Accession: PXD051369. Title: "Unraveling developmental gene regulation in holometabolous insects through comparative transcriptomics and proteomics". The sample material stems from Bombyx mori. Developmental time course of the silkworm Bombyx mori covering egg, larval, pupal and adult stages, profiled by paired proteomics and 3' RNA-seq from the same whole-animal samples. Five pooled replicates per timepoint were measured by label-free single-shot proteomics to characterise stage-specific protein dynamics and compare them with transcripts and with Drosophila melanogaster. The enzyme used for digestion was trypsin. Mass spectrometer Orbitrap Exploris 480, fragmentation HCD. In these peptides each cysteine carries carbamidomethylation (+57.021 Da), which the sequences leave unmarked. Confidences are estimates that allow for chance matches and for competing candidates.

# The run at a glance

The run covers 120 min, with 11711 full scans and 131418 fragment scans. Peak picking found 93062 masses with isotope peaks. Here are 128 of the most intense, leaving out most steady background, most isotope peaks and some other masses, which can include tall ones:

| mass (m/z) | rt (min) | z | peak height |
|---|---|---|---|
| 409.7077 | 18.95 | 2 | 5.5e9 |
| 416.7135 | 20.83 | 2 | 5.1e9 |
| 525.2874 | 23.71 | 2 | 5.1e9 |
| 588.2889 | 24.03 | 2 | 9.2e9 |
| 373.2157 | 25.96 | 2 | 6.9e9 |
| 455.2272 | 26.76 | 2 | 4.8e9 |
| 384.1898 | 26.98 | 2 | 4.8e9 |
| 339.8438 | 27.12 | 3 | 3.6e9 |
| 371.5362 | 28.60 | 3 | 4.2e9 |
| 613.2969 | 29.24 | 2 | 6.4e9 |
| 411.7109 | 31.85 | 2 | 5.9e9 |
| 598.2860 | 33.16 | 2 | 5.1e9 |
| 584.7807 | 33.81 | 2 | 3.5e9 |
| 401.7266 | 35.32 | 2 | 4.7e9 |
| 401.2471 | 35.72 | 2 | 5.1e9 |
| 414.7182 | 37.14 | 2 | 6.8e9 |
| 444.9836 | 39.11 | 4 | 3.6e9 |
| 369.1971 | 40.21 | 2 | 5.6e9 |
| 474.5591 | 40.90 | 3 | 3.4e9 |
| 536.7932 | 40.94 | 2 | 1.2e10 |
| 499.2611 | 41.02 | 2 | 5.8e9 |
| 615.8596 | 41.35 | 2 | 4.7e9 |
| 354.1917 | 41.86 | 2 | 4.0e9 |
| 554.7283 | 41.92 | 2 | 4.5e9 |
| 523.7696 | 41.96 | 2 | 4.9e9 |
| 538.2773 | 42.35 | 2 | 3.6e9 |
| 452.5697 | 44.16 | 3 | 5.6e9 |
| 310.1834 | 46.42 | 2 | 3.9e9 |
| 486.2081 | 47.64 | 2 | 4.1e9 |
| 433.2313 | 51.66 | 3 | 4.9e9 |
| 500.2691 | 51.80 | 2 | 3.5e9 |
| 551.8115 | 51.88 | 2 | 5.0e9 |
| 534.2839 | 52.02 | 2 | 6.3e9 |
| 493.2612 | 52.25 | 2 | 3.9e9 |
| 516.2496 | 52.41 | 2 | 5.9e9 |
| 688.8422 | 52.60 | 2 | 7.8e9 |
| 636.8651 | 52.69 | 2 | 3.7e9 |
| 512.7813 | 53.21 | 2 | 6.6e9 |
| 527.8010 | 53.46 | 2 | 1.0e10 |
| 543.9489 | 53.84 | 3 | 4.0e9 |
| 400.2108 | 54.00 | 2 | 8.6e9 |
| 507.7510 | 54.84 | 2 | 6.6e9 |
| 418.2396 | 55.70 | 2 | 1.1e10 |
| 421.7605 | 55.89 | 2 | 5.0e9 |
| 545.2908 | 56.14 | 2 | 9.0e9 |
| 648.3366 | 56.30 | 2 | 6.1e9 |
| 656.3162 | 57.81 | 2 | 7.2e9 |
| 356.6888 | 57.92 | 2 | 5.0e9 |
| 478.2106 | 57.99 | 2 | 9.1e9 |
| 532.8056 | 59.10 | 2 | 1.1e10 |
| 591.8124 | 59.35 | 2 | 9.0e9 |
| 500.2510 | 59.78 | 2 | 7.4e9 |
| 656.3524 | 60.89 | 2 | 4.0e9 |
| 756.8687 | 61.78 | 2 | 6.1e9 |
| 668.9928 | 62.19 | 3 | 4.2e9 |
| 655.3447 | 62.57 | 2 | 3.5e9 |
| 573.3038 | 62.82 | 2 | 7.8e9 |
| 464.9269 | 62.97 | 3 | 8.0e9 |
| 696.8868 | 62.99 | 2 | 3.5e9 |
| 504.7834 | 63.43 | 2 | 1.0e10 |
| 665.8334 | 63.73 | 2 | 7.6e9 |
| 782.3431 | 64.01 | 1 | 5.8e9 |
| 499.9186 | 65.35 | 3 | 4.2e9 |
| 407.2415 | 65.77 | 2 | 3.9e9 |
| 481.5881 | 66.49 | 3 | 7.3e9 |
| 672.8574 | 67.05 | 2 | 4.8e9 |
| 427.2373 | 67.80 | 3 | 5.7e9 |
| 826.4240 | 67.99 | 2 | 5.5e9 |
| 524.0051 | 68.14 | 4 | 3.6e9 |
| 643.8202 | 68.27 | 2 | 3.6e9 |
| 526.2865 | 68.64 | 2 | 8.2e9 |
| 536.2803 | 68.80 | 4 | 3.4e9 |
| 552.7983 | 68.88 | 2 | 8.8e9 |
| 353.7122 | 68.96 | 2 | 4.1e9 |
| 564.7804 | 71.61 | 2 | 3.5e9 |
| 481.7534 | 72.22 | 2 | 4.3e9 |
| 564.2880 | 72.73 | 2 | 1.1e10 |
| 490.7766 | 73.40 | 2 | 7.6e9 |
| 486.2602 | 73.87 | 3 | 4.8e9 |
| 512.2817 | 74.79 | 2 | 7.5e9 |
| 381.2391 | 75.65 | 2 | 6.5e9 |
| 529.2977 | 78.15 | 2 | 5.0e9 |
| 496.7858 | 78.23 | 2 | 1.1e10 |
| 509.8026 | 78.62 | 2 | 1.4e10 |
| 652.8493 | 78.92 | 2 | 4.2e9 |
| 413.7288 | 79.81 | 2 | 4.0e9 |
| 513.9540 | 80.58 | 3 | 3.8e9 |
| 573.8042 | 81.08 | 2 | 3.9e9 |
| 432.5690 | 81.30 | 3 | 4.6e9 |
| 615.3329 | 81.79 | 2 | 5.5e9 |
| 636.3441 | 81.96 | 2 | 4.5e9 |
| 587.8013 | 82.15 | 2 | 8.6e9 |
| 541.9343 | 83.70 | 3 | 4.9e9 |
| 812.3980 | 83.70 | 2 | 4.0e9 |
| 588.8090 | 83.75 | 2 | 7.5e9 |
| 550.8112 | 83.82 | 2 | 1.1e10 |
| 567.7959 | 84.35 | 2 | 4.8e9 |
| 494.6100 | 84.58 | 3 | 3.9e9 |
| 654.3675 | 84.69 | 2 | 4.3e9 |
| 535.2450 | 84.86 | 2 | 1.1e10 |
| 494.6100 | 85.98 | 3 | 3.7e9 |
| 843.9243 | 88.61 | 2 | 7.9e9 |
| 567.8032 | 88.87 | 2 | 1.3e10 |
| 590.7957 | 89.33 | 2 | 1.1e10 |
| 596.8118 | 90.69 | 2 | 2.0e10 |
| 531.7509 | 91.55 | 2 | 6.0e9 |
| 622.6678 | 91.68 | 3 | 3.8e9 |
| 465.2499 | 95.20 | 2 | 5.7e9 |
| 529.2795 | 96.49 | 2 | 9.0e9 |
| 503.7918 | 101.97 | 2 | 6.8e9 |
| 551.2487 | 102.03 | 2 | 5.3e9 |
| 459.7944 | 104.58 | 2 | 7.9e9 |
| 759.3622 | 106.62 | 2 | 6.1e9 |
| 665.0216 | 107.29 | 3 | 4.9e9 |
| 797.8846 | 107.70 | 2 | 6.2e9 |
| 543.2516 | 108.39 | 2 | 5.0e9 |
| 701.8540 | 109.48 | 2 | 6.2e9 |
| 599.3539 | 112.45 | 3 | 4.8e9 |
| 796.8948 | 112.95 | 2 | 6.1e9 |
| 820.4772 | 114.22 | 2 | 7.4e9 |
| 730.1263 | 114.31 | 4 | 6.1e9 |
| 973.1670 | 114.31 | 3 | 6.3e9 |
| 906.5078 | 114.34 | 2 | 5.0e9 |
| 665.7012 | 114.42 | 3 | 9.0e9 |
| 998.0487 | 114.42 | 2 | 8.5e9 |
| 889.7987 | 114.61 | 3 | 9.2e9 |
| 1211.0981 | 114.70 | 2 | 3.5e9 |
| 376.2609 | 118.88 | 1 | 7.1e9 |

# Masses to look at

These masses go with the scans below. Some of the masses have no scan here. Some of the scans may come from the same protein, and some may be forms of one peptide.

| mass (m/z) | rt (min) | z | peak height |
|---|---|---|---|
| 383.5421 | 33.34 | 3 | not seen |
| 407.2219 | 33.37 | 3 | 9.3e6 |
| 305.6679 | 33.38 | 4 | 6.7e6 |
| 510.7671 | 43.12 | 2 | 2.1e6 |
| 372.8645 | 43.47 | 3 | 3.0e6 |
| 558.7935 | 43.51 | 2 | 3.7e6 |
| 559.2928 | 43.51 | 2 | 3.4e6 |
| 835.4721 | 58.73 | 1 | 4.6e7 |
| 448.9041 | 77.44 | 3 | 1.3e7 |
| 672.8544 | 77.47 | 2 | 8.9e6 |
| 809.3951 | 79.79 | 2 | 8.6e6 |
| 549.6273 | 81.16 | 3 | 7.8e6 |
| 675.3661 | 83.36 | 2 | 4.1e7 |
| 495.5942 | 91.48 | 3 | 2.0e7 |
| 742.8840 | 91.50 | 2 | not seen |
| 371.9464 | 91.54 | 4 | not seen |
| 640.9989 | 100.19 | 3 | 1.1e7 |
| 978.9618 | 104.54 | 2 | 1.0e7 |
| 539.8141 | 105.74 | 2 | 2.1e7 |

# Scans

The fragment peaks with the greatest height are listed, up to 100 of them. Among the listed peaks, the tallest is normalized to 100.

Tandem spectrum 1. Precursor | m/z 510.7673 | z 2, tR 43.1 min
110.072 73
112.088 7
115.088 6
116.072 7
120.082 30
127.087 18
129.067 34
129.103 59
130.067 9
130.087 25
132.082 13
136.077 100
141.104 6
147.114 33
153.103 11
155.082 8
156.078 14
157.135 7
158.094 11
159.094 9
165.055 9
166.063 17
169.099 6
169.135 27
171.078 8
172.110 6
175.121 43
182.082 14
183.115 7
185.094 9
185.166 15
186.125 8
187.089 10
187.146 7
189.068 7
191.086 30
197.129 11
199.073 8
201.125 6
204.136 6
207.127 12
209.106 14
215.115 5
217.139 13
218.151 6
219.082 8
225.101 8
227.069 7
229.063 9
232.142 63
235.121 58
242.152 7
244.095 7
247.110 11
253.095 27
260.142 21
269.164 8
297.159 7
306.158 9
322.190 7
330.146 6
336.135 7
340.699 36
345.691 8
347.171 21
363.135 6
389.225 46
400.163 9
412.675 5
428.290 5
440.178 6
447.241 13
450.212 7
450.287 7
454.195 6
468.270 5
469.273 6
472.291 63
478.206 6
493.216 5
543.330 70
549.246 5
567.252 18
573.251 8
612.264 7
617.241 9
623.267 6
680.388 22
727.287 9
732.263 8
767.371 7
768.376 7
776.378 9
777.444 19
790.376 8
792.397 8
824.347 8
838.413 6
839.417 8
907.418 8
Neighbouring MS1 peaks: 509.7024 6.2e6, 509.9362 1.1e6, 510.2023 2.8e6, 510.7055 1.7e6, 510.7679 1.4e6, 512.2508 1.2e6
Ion assignments:
175.121 → y1 +R
472.291 → y4 +PLS
543.330 → y5 +A
680.388 → y6 +H
340.699 → y6^2
777.444 → y7 +P
389.225 → y7^2
129.067 → b2 +GA
244.095 → b3 +D
478.206 → b5 +PH
549.246 → b6 +A
158.094 → y1-17
450.212 → a5
306.158 → internal PHA
110.072 → immonium H
112.088 → immonium R-17
Assignment: GADPHAPLSR 0.99

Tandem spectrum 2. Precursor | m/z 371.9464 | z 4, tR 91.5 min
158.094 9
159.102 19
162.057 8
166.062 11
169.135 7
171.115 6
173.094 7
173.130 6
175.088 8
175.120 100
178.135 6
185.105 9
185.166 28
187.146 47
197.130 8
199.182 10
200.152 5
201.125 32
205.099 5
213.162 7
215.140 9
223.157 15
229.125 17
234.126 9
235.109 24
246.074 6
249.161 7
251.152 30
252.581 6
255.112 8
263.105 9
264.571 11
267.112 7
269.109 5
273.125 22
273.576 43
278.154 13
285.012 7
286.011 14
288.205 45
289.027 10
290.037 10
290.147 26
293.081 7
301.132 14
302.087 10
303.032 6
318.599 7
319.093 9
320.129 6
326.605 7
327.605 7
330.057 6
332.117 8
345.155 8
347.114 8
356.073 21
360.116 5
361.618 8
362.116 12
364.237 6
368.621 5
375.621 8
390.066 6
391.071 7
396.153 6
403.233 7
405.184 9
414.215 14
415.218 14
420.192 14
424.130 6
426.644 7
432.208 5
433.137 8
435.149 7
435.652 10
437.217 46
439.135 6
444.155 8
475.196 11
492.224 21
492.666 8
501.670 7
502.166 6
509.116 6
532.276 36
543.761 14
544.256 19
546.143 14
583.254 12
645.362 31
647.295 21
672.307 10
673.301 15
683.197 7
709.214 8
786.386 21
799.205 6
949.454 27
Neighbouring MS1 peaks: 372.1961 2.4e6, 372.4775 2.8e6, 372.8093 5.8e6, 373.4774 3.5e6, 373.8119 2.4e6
Ion assignments:
278.154 → y2 +MK
415.218 → y3 +H
544.256 → y4 +E
673.301 → y5 +E
786.386 → y6 +L
949.454 → y7 +Y
543.761 → y8^2 +H
173.094 → b2 +AT
Assignment: ATLLHYLEEHMK 0.90

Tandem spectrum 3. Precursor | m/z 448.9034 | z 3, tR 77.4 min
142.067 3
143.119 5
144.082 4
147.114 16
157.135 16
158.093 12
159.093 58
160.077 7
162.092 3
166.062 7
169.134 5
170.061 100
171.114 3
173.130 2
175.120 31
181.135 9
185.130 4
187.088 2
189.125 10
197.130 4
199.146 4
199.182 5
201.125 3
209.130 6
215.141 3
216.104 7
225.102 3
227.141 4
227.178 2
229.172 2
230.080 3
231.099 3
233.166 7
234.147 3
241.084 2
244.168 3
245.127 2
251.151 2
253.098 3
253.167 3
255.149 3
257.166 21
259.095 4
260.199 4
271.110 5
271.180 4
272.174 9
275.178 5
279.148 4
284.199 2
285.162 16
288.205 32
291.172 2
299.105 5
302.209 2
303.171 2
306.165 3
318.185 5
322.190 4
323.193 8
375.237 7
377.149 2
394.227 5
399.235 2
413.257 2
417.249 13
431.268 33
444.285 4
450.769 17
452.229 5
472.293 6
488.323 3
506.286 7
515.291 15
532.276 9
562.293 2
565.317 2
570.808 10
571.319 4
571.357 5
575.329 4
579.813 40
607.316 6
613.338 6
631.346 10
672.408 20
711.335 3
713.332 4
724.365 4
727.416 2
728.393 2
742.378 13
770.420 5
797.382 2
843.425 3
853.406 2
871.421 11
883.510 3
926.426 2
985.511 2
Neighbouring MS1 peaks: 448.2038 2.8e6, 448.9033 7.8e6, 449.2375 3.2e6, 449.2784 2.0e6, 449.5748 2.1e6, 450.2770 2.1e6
Ion assignments:
175.120 → y1 +R
288.205 → y2 +L
417.249 → y3 +E
209.130 → y3^2
532.276 → y4 +D
631.346 → y5 +V
394.227 → y6^2 +R
450.769 → y7^2 +I
515.291 → y8^2 +E
579.813 → y9^2 +E
158.093 → y1-17
271.180 → y2-17
399.235 → y3-18
613.338 → y5-18
770.420 → y6-17
883.510 → y7-17
506.286 → y8-18^2
570.808 → y9-18^2
159.093 → immonium W
Assignment: WEEIRVDELR 0.99

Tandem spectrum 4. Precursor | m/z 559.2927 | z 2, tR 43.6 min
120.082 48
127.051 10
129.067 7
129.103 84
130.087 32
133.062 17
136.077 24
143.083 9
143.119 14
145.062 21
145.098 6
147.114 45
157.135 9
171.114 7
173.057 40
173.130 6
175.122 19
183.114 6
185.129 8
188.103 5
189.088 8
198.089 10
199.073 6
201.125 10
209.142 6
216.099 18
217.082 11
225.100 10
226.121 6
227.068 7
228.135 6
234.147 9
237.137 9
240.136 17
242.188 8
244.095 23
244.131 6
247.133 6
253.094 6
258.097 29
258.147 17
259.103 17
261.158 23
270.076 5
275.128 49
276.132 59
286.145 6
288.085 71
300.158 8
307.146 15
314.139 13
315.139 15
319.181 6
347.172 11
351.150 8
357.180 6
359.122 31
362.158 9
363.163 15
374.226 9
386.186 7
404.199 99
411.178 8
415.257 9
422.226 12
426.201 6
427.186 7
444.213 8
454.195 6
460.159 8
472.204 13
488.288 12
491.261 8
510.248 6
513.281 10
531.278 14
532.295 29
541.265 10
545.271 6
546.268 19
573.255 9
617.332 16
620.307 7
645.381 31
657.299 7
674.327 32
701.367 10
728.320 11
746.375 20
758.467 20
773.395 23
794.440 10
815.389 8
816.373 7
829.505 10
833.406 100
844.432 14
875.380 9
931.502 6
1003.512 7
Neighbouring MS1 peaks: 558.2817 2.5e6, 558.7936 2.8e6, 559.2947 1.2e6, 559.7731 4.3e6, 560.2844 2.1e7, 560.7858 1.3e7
Ion assignments:
147.114 → y1 +K
307.146 → y2 +C
404.199 → y3 +P
532.295 → y4 +K
645.381 → y5 +L
758.467 → y6 +L
829.505 → y7 +A
415.257 → y7^2
173.057 → b2 +DG
288.085 → b3 +D
359.122 → b4 +A
472.204 → b5 +L
129.103 → y1-18
130.087 → y1-17
386.186 → y3-18
270.076 → b3-18
454.195 → b5-18
145.062 → a2
444.213 → a5
244.095 → internal GDA
300.158 → internal DAL
357.180 → internal GDAL
Assignment: DGDALLKPCK picked at isotope +1 0.99

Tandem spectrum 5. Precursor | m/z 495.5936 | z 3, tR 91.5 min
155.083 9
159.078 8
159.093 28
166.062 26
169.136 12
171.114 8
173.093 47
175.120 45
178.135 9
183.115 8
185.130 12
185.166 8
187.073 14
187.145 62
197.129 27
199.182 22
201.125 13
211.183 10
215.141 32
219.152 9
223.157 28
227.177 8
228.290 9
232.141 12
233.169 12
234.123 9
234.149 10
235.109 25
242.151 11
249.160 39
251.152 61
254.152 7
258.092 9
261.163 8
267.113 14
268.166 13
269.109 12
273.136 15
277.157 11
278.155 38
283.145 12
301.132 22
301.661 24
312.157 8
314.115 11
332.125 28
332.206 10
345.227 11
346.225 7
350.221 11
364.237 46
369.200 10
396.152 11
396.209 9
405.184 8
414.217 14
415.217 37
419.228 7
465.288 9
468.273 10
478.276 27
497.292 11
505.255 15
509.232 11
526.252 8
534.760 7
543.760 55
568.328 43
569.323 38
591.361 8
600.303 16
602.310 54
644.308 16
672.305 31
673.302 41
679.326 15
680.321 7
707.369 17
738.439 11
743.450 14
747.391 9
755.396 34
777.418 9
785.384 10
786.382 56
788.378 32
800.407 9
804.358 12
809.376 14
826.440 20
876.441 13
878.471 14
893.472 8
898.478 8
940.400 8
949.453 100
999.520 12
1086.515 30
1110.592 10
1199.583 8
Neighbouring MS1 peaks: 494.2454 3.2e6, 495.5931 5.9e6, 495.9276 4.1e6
Same neutral mass as scan 2, at another charge and at about the same time. Recurring here: scan 2's b2, y2, y3, y5, y6, y7 and y8^2.
Ion assignments:
278.155 → y2 +MK
415.217 → y3 +H
673.302 → y5 +EE
786.382 → y6 +L
949.453 → y7 +Y
1086.515 → y8 +H
543.760 → y8^2
1199.583 → y9 +L
600.303 → y9^2
707.369 → y11^2 +TL
173.093 → b2 +AT
526.252 → y4-18
534.760 → y8-18^2
155.083 → b2-18
268.166 → b3-18
364.237 → internal LLH
396.152 → internal EEH
414.217 → internal LHY
465.288 → internal TLLH
Assignment: ATLLHYLEEHMK 0.99

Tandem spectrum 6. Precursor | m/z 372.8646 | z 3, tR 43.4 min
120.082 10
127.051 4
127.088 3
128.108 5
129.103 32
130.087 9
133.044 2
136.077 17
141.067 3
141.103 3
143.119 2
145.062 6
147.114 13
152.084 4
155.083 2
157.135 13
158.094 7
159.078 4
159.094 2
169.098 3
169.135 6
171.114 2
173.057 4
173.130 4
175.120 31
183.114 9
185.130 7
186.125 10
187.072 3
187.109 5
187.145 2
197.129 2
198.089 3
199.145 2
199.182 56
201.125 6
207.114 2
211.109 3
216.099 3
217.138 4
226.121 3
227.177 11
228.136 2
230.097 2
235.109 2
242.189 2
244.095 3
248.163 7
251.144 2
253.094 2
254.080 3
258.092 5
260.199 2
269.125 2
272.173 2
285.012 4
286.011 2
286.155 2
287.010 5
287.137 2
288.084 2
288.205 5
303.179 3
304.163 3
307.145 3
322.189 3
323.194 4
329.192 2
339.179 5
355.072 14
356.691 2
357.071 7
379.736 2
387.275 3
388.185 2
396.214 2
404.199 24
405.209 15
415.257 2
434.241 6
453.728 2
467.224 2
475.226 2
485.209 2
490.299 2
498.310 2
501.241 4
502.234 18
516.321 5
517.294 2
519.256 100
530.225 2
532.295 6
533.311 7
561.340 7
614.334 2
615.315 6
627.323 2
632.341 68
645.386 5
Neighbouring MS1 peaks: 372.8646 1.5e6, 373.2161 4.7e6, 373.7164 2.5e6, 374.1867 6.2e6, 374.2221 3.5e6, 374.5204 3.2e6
Ion assignments:
147.114 → y1 +K
307.145 → y2 +C
404.199 → y3 +P
532.295 → y4 +K
645.386 → y5 +L
323.194 → y5^2
379.736 → y6^2 +L
415.257 → y7^2 +A
173.057 → b2 +DG
288.084 → b3 +D
129.103 → y1-18
130.087 → y1-17
145.062 → a2
133.044 → immonium C(cam)
Assignment: DGDALLKPCK 0.90

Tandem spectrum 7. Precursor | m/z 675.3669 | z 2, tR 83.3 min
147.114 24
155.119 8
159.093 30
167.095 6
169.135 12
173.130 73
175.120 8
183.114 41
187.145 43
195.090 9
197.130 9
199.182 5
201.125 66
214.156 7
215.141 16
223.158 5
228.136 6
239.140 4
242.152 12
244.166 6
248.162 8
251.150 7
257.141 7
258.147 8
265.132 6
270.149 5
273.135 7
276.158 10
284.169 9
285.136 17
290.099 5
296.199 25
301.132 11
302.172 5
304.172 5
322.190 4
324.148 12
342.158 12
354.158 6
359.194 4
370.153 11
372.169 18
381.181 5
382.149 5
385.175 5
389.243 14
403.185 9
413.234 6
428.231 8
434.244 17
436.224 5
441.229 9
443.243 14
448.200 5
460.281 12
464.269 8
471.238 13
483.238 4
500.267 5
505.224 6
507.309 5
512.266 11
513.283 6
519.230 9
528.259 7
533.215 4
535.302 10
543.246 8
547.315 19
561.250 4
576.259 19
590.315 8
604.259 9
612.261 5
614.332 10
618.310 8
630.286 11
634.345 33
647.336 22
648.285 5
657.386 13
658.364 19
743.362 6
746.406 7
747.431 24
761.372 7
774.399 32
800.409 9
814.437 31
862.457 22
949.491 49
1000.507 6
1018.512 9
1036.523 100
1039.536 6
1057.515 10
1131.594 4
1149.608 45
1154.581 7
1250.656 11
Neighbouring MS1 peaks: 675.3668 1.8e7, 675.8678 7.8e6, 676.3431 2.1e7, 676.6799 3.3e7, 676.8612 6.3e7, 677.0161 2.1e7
Ion assignments:
147.114 → y1 +K
276.158 → y2 +E
389.243 → y3 +L
460.281 → y4 +A
547.315 → y5 +S
634.345 → y6 +S
747.431 → y7 +L
862.457 → y8 +D
949.491 → y9 +S
1036.523 → y10 +S
1149.608 → y11 +L
1250.656 → y12 +T
201.125 → b2 +VT
258.147 → y2-18
1018.512 → y10-18
1131.594 → y11-18
183.114 → b2-18
296.199 → b3-18
173.130 → a2
187.145 → internal TL-28
197.130 → internal TL-18
215.141 → internal TL
290.099 → internal SSD
302.172 → internal TLS
359.194 → internal LSSA
403.185 → internal LSSD
Assignment: VTLSSDLSSALEK 0.99
Apparently also in the isolation window: VAYHFGVPVGAEWTGTAHK [z=3] - b4 471.238, y5 513.283, y6 614.332, b5 618.310, b7 774.399, y7 800.409, y10 1057.515

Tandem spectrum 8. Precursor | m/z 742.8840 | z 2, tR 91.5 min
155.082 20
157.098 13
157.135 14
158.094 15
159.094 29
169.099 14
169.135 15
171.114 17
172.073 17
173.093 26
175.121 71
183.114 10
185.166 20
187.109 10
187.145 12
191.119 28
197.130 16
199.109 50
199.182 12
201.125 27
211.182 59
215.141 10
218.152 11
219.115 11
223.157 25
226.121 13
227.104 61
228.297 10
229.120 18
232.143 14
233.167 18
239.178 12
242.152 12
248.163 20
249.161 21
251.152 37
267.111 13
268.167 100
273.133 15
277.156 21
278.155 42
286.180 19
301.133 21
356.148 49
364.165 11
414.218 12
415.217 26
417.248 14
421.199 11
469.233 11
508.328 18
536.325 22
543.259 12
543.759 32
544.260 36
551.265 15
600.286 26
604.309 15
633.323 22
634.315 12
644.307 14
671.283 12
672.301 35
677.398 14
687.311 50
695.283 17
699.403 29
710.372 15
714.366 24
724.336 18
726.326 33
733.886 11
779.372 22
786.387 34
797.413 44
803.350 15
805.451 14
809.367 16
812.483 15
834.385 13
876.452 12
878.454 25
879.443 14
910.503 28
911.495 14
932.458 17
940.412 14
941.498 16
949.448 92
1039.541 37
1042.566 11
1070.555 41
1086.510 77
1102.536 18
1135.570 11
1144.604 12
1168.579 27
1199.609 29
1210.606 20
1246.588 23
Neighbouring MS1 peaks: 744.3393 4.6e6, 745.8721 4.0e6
The same neutral mass as scan 2, at another charge and at about the same time. The peaks in common include that scan's b2, y2, y3, y4, y6, y7 and y8^2.
Ion assignments:
278.155 → y2 +MK
415.217 → y3 +H
544.260 → y4 +E
786.387 → y6 +LE
949.448 → y7 +Y
1086.510 → y8 +H
543.759 → y8^2
1199.609 → y9 +L
173.093 → b2 +AT
286.180 → b3 +L
536.325 → b5 +LH
812.483 → b7 +YL
941.498 → b8 +E
1070.555 → b9 +E
604.309 → b10^2 +H
155.082 → b2-18
268.167 → b3-18
508.328 → a5
1042.566 → a9
733.886 → precursor-18^2
414.218 → internal LHY
543.259 → internal HYLE
Assignment: ATLLHYLEEHMK 0.99

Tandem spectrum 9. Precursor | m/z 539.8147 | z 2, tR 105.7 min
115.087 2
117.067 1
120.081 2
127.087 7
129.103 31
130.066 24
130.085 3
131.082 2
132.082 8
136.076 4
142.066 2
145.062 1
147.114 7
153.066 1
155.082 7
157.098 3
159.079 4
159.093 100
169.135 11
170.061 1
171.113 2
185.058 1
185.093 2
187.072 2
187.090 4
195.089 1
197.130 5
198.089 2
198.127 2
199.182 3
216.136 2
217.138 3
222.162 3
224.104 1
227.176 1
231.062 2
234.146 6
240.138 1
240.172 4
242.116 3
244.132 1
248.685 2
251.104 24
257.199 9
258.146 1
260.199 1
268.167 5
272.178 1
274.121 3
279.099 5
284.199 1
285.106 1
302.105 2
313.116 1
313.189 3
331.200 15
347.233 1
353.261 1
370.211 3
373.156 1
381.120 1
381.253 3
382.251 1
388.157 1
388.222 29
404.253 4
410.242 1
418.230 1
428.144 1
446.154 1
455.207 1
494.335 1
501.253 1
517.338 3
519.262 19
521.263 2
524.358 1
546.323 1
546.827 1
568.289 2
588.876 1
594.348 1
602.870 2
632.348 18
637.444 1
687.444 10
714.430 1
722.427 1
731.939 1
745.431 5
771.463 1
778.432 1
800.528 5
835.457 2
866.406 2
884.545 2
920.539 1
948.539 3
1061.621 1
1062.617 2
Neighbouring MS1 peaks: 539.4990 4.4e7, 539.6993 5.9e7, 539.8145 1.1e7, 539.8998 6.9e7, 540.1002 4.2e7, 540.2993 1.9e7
Ion assignments:
147.114 → y1 +K
260.199 → y2 +I
347.233 → y3 +S
404.253 → y4 +G
517.338 → y5 +I
687.444 → y7 +GL
800.528 → y8 +L
279.099 → b2 +DY
129.103 → y1-18
130.085 → y1-17
251.104 → a2
136.076 → immonium Y
Assignment: DYLGLIGSIK 0.90

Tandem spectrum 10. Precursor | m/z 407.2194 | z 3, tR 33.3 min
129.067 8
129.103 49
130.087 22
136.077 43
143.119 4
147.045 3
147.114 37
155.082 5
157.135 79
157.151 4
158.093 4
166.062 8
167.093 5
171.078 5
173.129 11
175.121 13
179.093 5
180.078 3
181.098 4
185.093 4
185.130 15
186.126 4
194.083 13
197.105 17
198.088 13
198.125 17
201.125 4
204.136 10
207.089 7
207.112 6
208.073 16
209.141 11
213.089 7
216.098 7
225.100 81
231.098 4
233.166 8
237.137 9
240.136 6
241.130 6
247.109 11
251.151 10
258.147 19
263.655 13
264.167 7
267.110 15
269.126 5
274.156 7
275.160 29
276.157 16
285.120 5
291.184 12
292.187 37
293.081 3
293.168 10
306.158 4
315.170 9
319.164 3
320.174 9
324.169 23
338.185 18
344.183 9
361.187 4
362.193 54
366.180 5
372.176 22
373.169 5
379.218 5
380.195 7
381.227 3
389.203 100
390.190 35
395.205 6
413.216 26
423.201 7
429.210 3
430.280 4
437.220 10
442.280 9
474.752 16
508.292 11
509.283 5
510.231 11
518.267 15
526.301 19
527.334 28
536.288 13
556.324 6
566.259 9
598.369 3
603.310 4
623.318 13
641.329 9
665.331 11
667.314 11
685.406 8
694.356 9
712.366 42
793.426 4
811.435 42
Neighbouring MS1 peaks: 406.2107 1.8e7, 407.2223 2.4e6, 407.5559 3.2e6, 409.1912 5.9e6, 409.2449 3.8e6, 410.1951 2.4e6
Ion assignments:
147.114 → y1 +K
276.157 → y2 +E
413.216 → y3 +H
207.112 → y3^2
526.301 → y4 +L
263.655 → y4^2
641.329 → y5 +D
712.366 → y6 +A
811.435 → y7 +V
474.752 → y8^2 +H
518.267 → y9^2 +S
185.130 → b2 +AL
508.292 → b5 +SHV
694.356 → b7 +AD
129.103 → y1-18
130.087 → y1-17
258.147 → y2-18
395.205 → y3-18
623.318 → y5-18
793.426 → y7-18
157.135 → a2
306.158 → internal SHV-18
320.174 → internal LSH-18
324.169 → internal SHV
338.185 → internal LSH
366.180 → internal DLH
380.195 → internal LHE
423.201 → internal HVAD
437.220 → internal ADLH
Assignment: ALSHVADLHEK 0.90
Apparently also in the isolation window: GASAPLAAR [z=2] - b2 129.067, y1 175.121, b3 216.098, y4 430.280, y5 527.334, y6 598.369, y7 685.406

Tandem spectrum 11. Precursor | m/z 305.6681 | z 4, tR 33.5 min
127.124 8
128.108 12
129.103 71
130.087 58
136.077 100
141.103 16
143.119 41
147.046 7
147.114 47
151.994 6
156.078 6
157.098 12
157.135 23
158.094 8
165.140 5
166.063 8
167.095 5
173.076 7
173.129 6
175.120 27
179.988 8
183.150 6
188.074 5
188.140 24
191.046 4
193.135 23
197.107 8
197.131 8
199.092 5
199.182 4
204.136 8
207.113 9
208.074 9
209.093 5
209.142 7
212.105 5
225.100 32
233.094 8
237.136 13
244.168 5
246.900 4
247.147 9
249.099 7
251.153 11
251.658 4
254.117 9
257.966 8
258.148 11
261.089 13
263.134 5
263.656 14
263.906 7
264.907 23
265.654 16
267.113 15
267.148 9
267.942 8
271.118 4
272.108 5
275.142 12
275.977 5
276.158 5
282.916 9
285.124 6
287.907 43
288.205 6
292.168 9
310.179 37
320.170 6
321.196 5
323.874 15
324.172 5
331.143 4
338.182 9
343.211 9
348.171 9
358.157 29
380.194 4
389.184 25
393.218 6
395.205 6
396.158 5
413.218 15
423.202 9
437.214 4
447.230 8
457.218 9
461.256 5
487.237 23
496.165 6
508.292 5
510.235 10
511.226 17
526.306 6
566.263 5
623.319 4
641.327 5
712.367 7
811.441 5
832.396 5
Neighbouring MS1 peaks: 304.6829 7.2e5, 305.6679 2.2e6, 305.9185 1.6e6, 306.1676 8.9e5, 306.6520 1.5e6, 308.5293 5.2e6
The same neutral mass as scan 10, in a different charge state and at about the same time. Shared peaks include scan 10's y2, y3, y3^2, y4, y4^2, y5, y6 and y7.
Ion assignments:
147.114 → y1 +K
276.158 → y2 +E
413.218 → y3 +H
207.113 → y3^2
526.306 → y4 +L
263.656 → y4^2
641.327 → y5 +D
712.367 → y6 +A
811.441 → y7 +V
287.907 → y10^4 +LSH
508.292 → b5
129.103 → y1-18
130.087 → y1-17
258.148 → y2-18
395.205 → y3-18
623.319 → y5-18
348.171 → y6-17^2
157.135 → a2
244.168 → a3
Assignment: ALSHVADLHEK 0.99

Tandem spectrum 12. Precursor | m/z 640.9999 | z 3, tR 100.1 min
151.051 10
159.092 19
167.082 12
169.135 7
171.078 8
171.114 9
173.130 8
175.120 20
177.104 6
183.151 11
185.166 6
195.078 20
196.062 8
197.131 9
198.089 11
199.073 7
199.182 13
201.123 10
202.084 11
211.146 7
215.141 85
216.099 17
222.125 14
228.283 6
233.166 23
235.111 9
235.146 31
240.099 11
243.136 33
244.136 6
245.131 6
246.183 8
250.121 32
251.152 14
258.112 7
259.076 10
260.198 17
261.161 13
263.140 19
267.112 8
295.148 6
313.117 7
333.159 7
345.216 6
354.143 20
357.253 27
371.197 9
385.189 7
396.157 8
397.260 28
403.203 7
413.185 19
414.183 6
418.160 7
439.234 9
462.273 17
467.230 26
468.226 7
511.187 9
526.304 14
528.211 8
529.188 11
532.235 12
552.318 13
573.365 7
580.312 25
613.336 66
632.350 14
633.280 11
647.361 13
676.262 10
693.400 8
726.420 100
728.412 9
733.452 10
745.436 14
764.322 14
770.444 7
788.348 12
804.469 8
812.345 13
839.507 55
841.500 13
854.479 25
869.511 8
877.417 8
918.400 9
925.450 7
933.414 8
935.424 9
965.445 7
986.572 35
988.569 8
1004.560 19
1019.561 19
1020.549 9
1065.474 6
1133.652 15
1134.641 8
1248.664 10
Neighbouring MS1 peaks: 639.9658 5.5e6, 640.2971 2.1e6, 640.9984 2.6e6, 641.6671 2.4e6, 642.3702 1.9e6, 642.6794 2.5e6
Ion assignments:
260.198 → y2 +IK
397.260 → y3 +H
526.304 → y4 +E
613.336 → y5 +S
726.420 → y6 +L
839.507 → y7 +I
986.572 → y8 +F
1133.652 → y9 +F
1248.664 → y10 +D
243.136 → b2 +LE
371.197 → b3 +Q
788.348 → b7
935.424 → b8 +F
918.400 → b8-17
1065.474 → b9-17
215.141 → a2
354.143 → internal SEH
418.160 → internal SNTD
467.230 → internal LSEH
Assignment: LEQSNTDFFILSEHIK 0.99

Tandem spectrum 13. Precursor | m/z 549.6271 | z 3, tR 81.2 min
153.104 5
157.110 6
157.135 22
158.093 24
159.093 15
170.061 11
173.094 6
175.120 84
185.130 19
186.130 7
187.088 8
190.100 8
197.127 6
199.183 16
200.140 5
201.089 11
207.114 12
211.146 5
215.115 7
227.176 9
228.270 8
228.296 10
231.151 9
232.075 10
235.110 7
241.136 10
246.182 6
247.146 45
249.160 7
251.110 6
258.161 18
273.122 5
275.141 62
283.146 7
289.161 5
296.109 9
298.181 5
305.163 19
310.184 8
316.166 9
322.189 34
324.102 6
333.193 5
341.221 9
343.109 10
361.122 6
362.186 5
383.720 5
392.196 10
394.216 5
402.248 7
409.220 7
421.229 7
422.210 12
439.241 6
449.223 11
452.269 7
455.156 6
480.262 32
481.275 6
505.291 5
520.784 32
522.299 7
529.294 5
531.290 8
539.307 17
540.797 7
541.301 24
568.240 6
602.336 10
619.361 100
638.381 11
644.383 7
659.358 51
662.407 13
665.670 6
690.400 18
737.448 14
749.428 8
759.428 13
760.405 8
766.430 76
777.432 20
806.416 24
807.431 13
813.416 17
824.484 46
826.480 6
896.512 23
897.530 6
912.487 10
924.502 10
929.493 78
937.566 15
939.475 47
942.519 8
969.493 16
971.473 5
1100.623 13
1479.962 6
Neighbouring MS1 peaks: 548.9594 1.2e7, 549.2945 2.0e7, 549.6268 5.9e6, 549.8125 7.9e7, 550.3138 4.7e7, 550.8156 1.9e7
Ion assignments:
175.120 → y1 +R
402.248 → y3 +NI
539.307 → y4 +H
638.381 → y5 +V
737.448 → y6 +V
824.484 → y7 +S
937.566 → y8 +I
1100.623 → y9 +Y
185.130 → b2 +IA
157.110 → y1-18
158.093 → y1-17
157.135 → a2
Assignment: IAEACYISVVHNIR picked at isotope +2 0.99

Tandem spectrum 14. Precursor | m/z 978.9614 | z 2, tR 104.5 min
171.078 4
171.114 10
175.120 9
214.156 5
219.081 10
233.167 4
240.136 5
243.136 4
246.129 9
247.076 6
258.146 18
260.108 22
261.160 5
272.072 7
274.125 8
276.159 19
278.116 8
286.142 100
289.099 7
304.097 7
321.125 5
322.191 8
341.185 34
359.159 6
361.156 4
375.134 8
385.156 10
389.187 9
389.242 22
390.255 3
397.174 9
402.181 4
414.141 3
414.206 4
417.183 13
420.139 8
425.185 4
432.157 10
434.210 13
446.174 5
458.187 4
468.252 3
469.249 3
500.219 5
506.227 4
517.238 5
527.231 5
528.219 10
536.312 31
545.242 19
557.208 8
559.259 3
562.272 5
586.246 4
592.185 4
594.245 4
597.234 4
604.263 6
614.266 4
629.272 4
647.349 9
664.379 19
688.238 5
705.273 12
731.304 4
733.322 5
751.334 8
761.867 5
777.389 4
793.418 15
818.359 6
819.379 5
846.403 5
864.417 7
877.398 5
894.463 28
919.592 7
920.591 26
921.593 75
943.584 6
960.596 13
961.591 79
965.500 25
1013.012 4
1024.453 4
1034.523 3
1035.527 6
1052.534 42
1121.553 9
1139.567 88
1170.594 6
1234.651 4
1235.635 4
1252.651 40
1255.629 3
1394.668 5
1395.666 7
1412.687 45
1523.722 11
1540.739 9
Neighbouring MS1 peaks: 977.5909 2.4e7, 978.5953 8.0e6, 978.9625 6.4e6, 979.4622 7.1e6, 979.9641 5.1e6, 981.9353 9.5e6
Ion assignments:
276.159 → y2 +EK
389.242 → y3 +L
536.312 → y4 +F
793.418 → y6 +EQ
894.463 → y7 +T
965.500 → y8 +A
1052.534 → y9 +S
1139.567 → y10 +S
1252.651 → y11 +L
1412.687 → y12 +C
1540.739 → y13 +Q
171.114 → b2 +LG
286.142 → b3 +D
417.183 → b4 +M
545.242 → b5 +Q
705.273 → b6 +C
818.359 → b7 +L
647.349 → y5-17
1034.523 → y9-18
1121.553 → y10-18
1234.651 → y11-18
1235.635 → y11-17
1394.668 → y12-18
1395.666 → y12-17
1523.722 → y13-17
761.867 → y13-18^2
527.231 → b5-18
528.219 → b5-17
258.146 → a3
389.187 → a4
219.081 → internal DM-28
233.167 → internal FL-28
243.136 → internal LE
246.129 → internal CL-28
247.076 → internal DM
260.108 → internal MQ
261.160 → internal FL
274.125 → internal CL
289.099 → internal QC
304.097 → internal GDM
359.159 → internal TEQ
361.156 → internal CLS
375.134 → internal DMQ
402.181 → internal QCL
420.139 → internal MQC
432.157 → internal GDMQ
506.227 → internal TEQF
Assignment: LGDMQCLSSATEQFLEK 0.99

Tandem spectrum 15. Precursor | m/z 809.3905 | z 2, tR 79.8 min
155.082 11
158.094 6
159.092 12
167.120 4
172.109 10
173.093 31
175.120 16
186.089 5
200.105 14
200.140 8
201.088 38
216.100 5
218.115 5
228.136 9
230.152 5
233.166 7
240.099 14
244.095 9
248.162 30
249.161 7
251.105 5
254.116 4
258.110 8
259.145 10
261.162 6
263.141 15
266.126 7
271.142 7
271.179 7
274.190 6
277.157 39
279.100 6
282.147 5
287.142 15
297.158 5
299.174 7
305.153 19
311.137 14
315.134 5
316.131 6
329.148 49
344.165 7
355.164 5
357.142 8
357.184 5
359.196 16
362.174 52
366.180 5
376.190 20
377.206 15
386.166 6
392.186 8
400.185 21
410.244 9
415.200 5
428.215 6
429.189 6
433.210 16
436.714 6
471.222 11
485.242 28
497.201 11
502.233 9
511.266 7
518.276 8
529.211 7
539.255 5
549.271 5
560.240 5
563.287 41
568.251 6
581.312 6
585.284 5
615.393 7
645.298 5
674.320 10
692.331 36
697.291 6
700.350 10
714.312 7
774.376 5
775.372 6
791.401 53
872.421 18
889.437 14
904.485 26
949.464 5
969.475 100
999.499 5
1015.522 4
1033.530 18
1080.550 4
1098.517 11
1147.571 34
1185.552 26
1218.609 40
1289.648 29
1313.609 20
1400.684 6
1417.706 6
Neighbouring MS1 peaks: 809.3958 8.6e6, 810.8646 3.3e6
Ion assignments:
248.162 → y2 +TK
377.206 → y3 +E
563.287 → y4 +W
692.331 → y5 +E
791.401 → y6 +V
904.485 → y7 +I
1033.530 → y8 +E
1147.571 → y9 +N
1218.609 → y10 +A
1289.648 → y11 +A
1417.706 → y12 +Q
201.088 → b2 +AE
329.148 → b3 +Q
400.185 → b4 +A
471.222 → b5 +A
714.312 → b7 +NE
230.152 → y2-18
359.196 → y3-18
674.320 → y5-18
774.376 → y6-17
1015.522 → y8-18
1400.684 → y12-17
700.350 → y12-18^2
311.137 → b3-18
697.291 → b7-17
173.093 → a2
158.094 → internal AN-28
172.109 → internal QA-28
186.089 → internal AN
200.105 → internal QA
216.100 → internal NE-28
240.099 → internal EQ-18
244.095 → internal NE
258.110 → internal EQ
271.142 → internal QAA
315.134 → internal ANE
316.131 → internal EW
415.200 → internal VEW
428.215 → internal ANEI
159.092 → immonium W
Assignment: AEQAANEIVEWETK 0.90

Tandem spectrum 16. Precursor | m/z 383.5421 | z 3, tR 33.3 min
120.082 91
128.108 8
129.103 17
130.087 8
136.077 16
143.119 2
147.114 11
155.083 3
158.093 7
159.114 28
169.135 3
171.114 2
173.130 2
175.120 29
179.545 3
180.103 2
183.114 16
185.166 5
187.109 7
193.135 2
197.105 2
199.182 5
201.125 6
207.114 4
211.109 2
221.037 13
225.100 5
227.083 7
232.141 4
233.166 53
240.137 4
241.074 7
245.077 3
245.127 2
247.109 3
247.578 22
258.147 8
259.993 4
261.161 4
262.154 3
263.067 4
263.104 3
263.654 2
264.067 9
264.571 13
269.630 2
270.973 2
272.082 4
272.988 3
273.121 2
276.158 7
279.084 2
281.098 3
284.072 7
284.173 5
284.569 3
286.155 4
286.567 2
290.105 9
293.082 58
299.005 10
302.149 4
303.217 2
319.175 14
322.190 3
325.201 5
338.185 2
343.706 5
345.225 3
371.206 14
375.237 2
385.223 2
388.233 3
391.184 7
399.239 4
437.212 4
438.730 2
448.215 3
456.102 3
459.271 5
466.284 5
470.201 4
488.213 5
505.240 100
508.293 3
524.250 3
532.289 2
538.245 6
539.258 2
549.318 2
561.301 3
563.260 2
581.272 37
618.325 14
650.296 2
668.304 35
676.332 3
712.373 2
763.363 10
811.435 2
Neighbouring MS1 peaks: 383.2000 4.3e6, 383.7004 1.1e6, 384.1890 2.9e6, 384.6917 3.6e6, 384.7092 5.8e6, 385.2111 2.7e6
Compared with scan 10, this peptide measures about 71.03 Da lighter. Shared peaks include scan 10's y1, y2, y3^2, y4^2, y6 and y7.
Ion assignments:
147.114 → y1 +K
276.158 → y2 +E
207.114 → y3^2 +H
263.654 → y4^2 +L
712.373 → y6 +AD
811.435 → y7 +V
201.125 → b2 +LS
338.185 → b3 +H
508.293 → b5 +VA
129.103 → y1-18
130.087 → y1-17
258.147 → y2-18
183.114 → b2-18
173.130 → a2
Assignment: LSHVADLHEK 0.85

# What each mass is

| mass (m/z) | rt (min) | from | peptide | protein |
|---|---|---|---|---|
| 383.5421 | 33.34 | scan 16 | LSHVADLHEK | PX domain-containing protein (A0A8R2C8T5) |
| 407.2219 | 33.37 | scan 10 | ALSHVADLHEK | PX domain-containing protein (A0A8R2C8T5) |
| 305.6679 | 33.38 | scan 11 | ALSHVADLHEK | PX domain-containing protein (A0A8R2C8T5) |
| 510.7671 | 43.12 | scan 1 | GADPHAPLSR | PX domain-containing protein (A0A8R2C8T5) |
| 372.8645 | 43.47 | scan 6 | DGDALLKPCK | hJHBP |
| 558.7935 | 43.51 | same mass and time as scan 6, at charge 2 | DGDALLKPCK | hJHBP |
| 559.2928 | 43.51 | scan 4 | DGDALLKPCK picked at isotope +1 | hJHBP |
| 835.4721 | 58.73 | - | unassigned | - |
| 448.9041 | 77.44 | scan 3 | WEEIRVDELR | PX domain-containing protein (A0A8R2C8T5) |
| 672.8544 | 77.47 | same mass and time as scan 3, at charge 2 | WEEIRVDELR | PX domain-containing protein (A0A8R2C8T5) |
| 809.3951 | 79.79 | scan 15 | AEQAANEIVEWETK | PX domain-containing protein (A0A8R2C8T5) |
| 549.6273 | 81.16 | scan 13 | IAEACYISVVHNIR picked at isotope +2 | hJHBP |
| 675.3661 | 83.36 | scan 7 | VTLSSDLSSALEK | hJHBP |
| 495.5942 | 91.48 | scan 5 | ATLLHYLEEHMK | PX domain-containing protein (A0A8R2C8T5) |
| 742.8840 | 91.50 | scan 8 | ATLLHYLEEHMK | PX domain-containing protein (A0A8R2C8T5) |
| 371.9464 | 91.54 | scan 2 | ATLLHYLEEHMK | PX domain-containing protein (A0A8R2C8T5) |
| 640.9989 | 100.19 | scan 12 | LEQSNTDFFILSEHIK | PX domain-containing protein (A0A8R2C8T5) |
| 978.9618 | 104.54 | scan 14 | LGDMQCLSSATEQFLEK | hJHBP |
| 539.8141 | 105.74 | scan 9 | DYLGLIGSIK | PX domain-containing protein (A0A8R2C8T5) |

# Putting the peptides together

- Scans 1, 2, 3, 5, 8, 9, 10, 11, 12, 15 and 16: 8 peptides of PX domain-containing protein (A0A8R2C8T5). These scans cover residues 302-322, 328-353, 392-405 and 427-448 of its 468 residues.
- Scans 4, 6, 7, 13 and 14: 4 peptides of Hemolymph juvenile hormone binding protein (hJHBP, Q9U555). These scans cover residues 19-45, 177-189 and 214-227 of its 243 residues.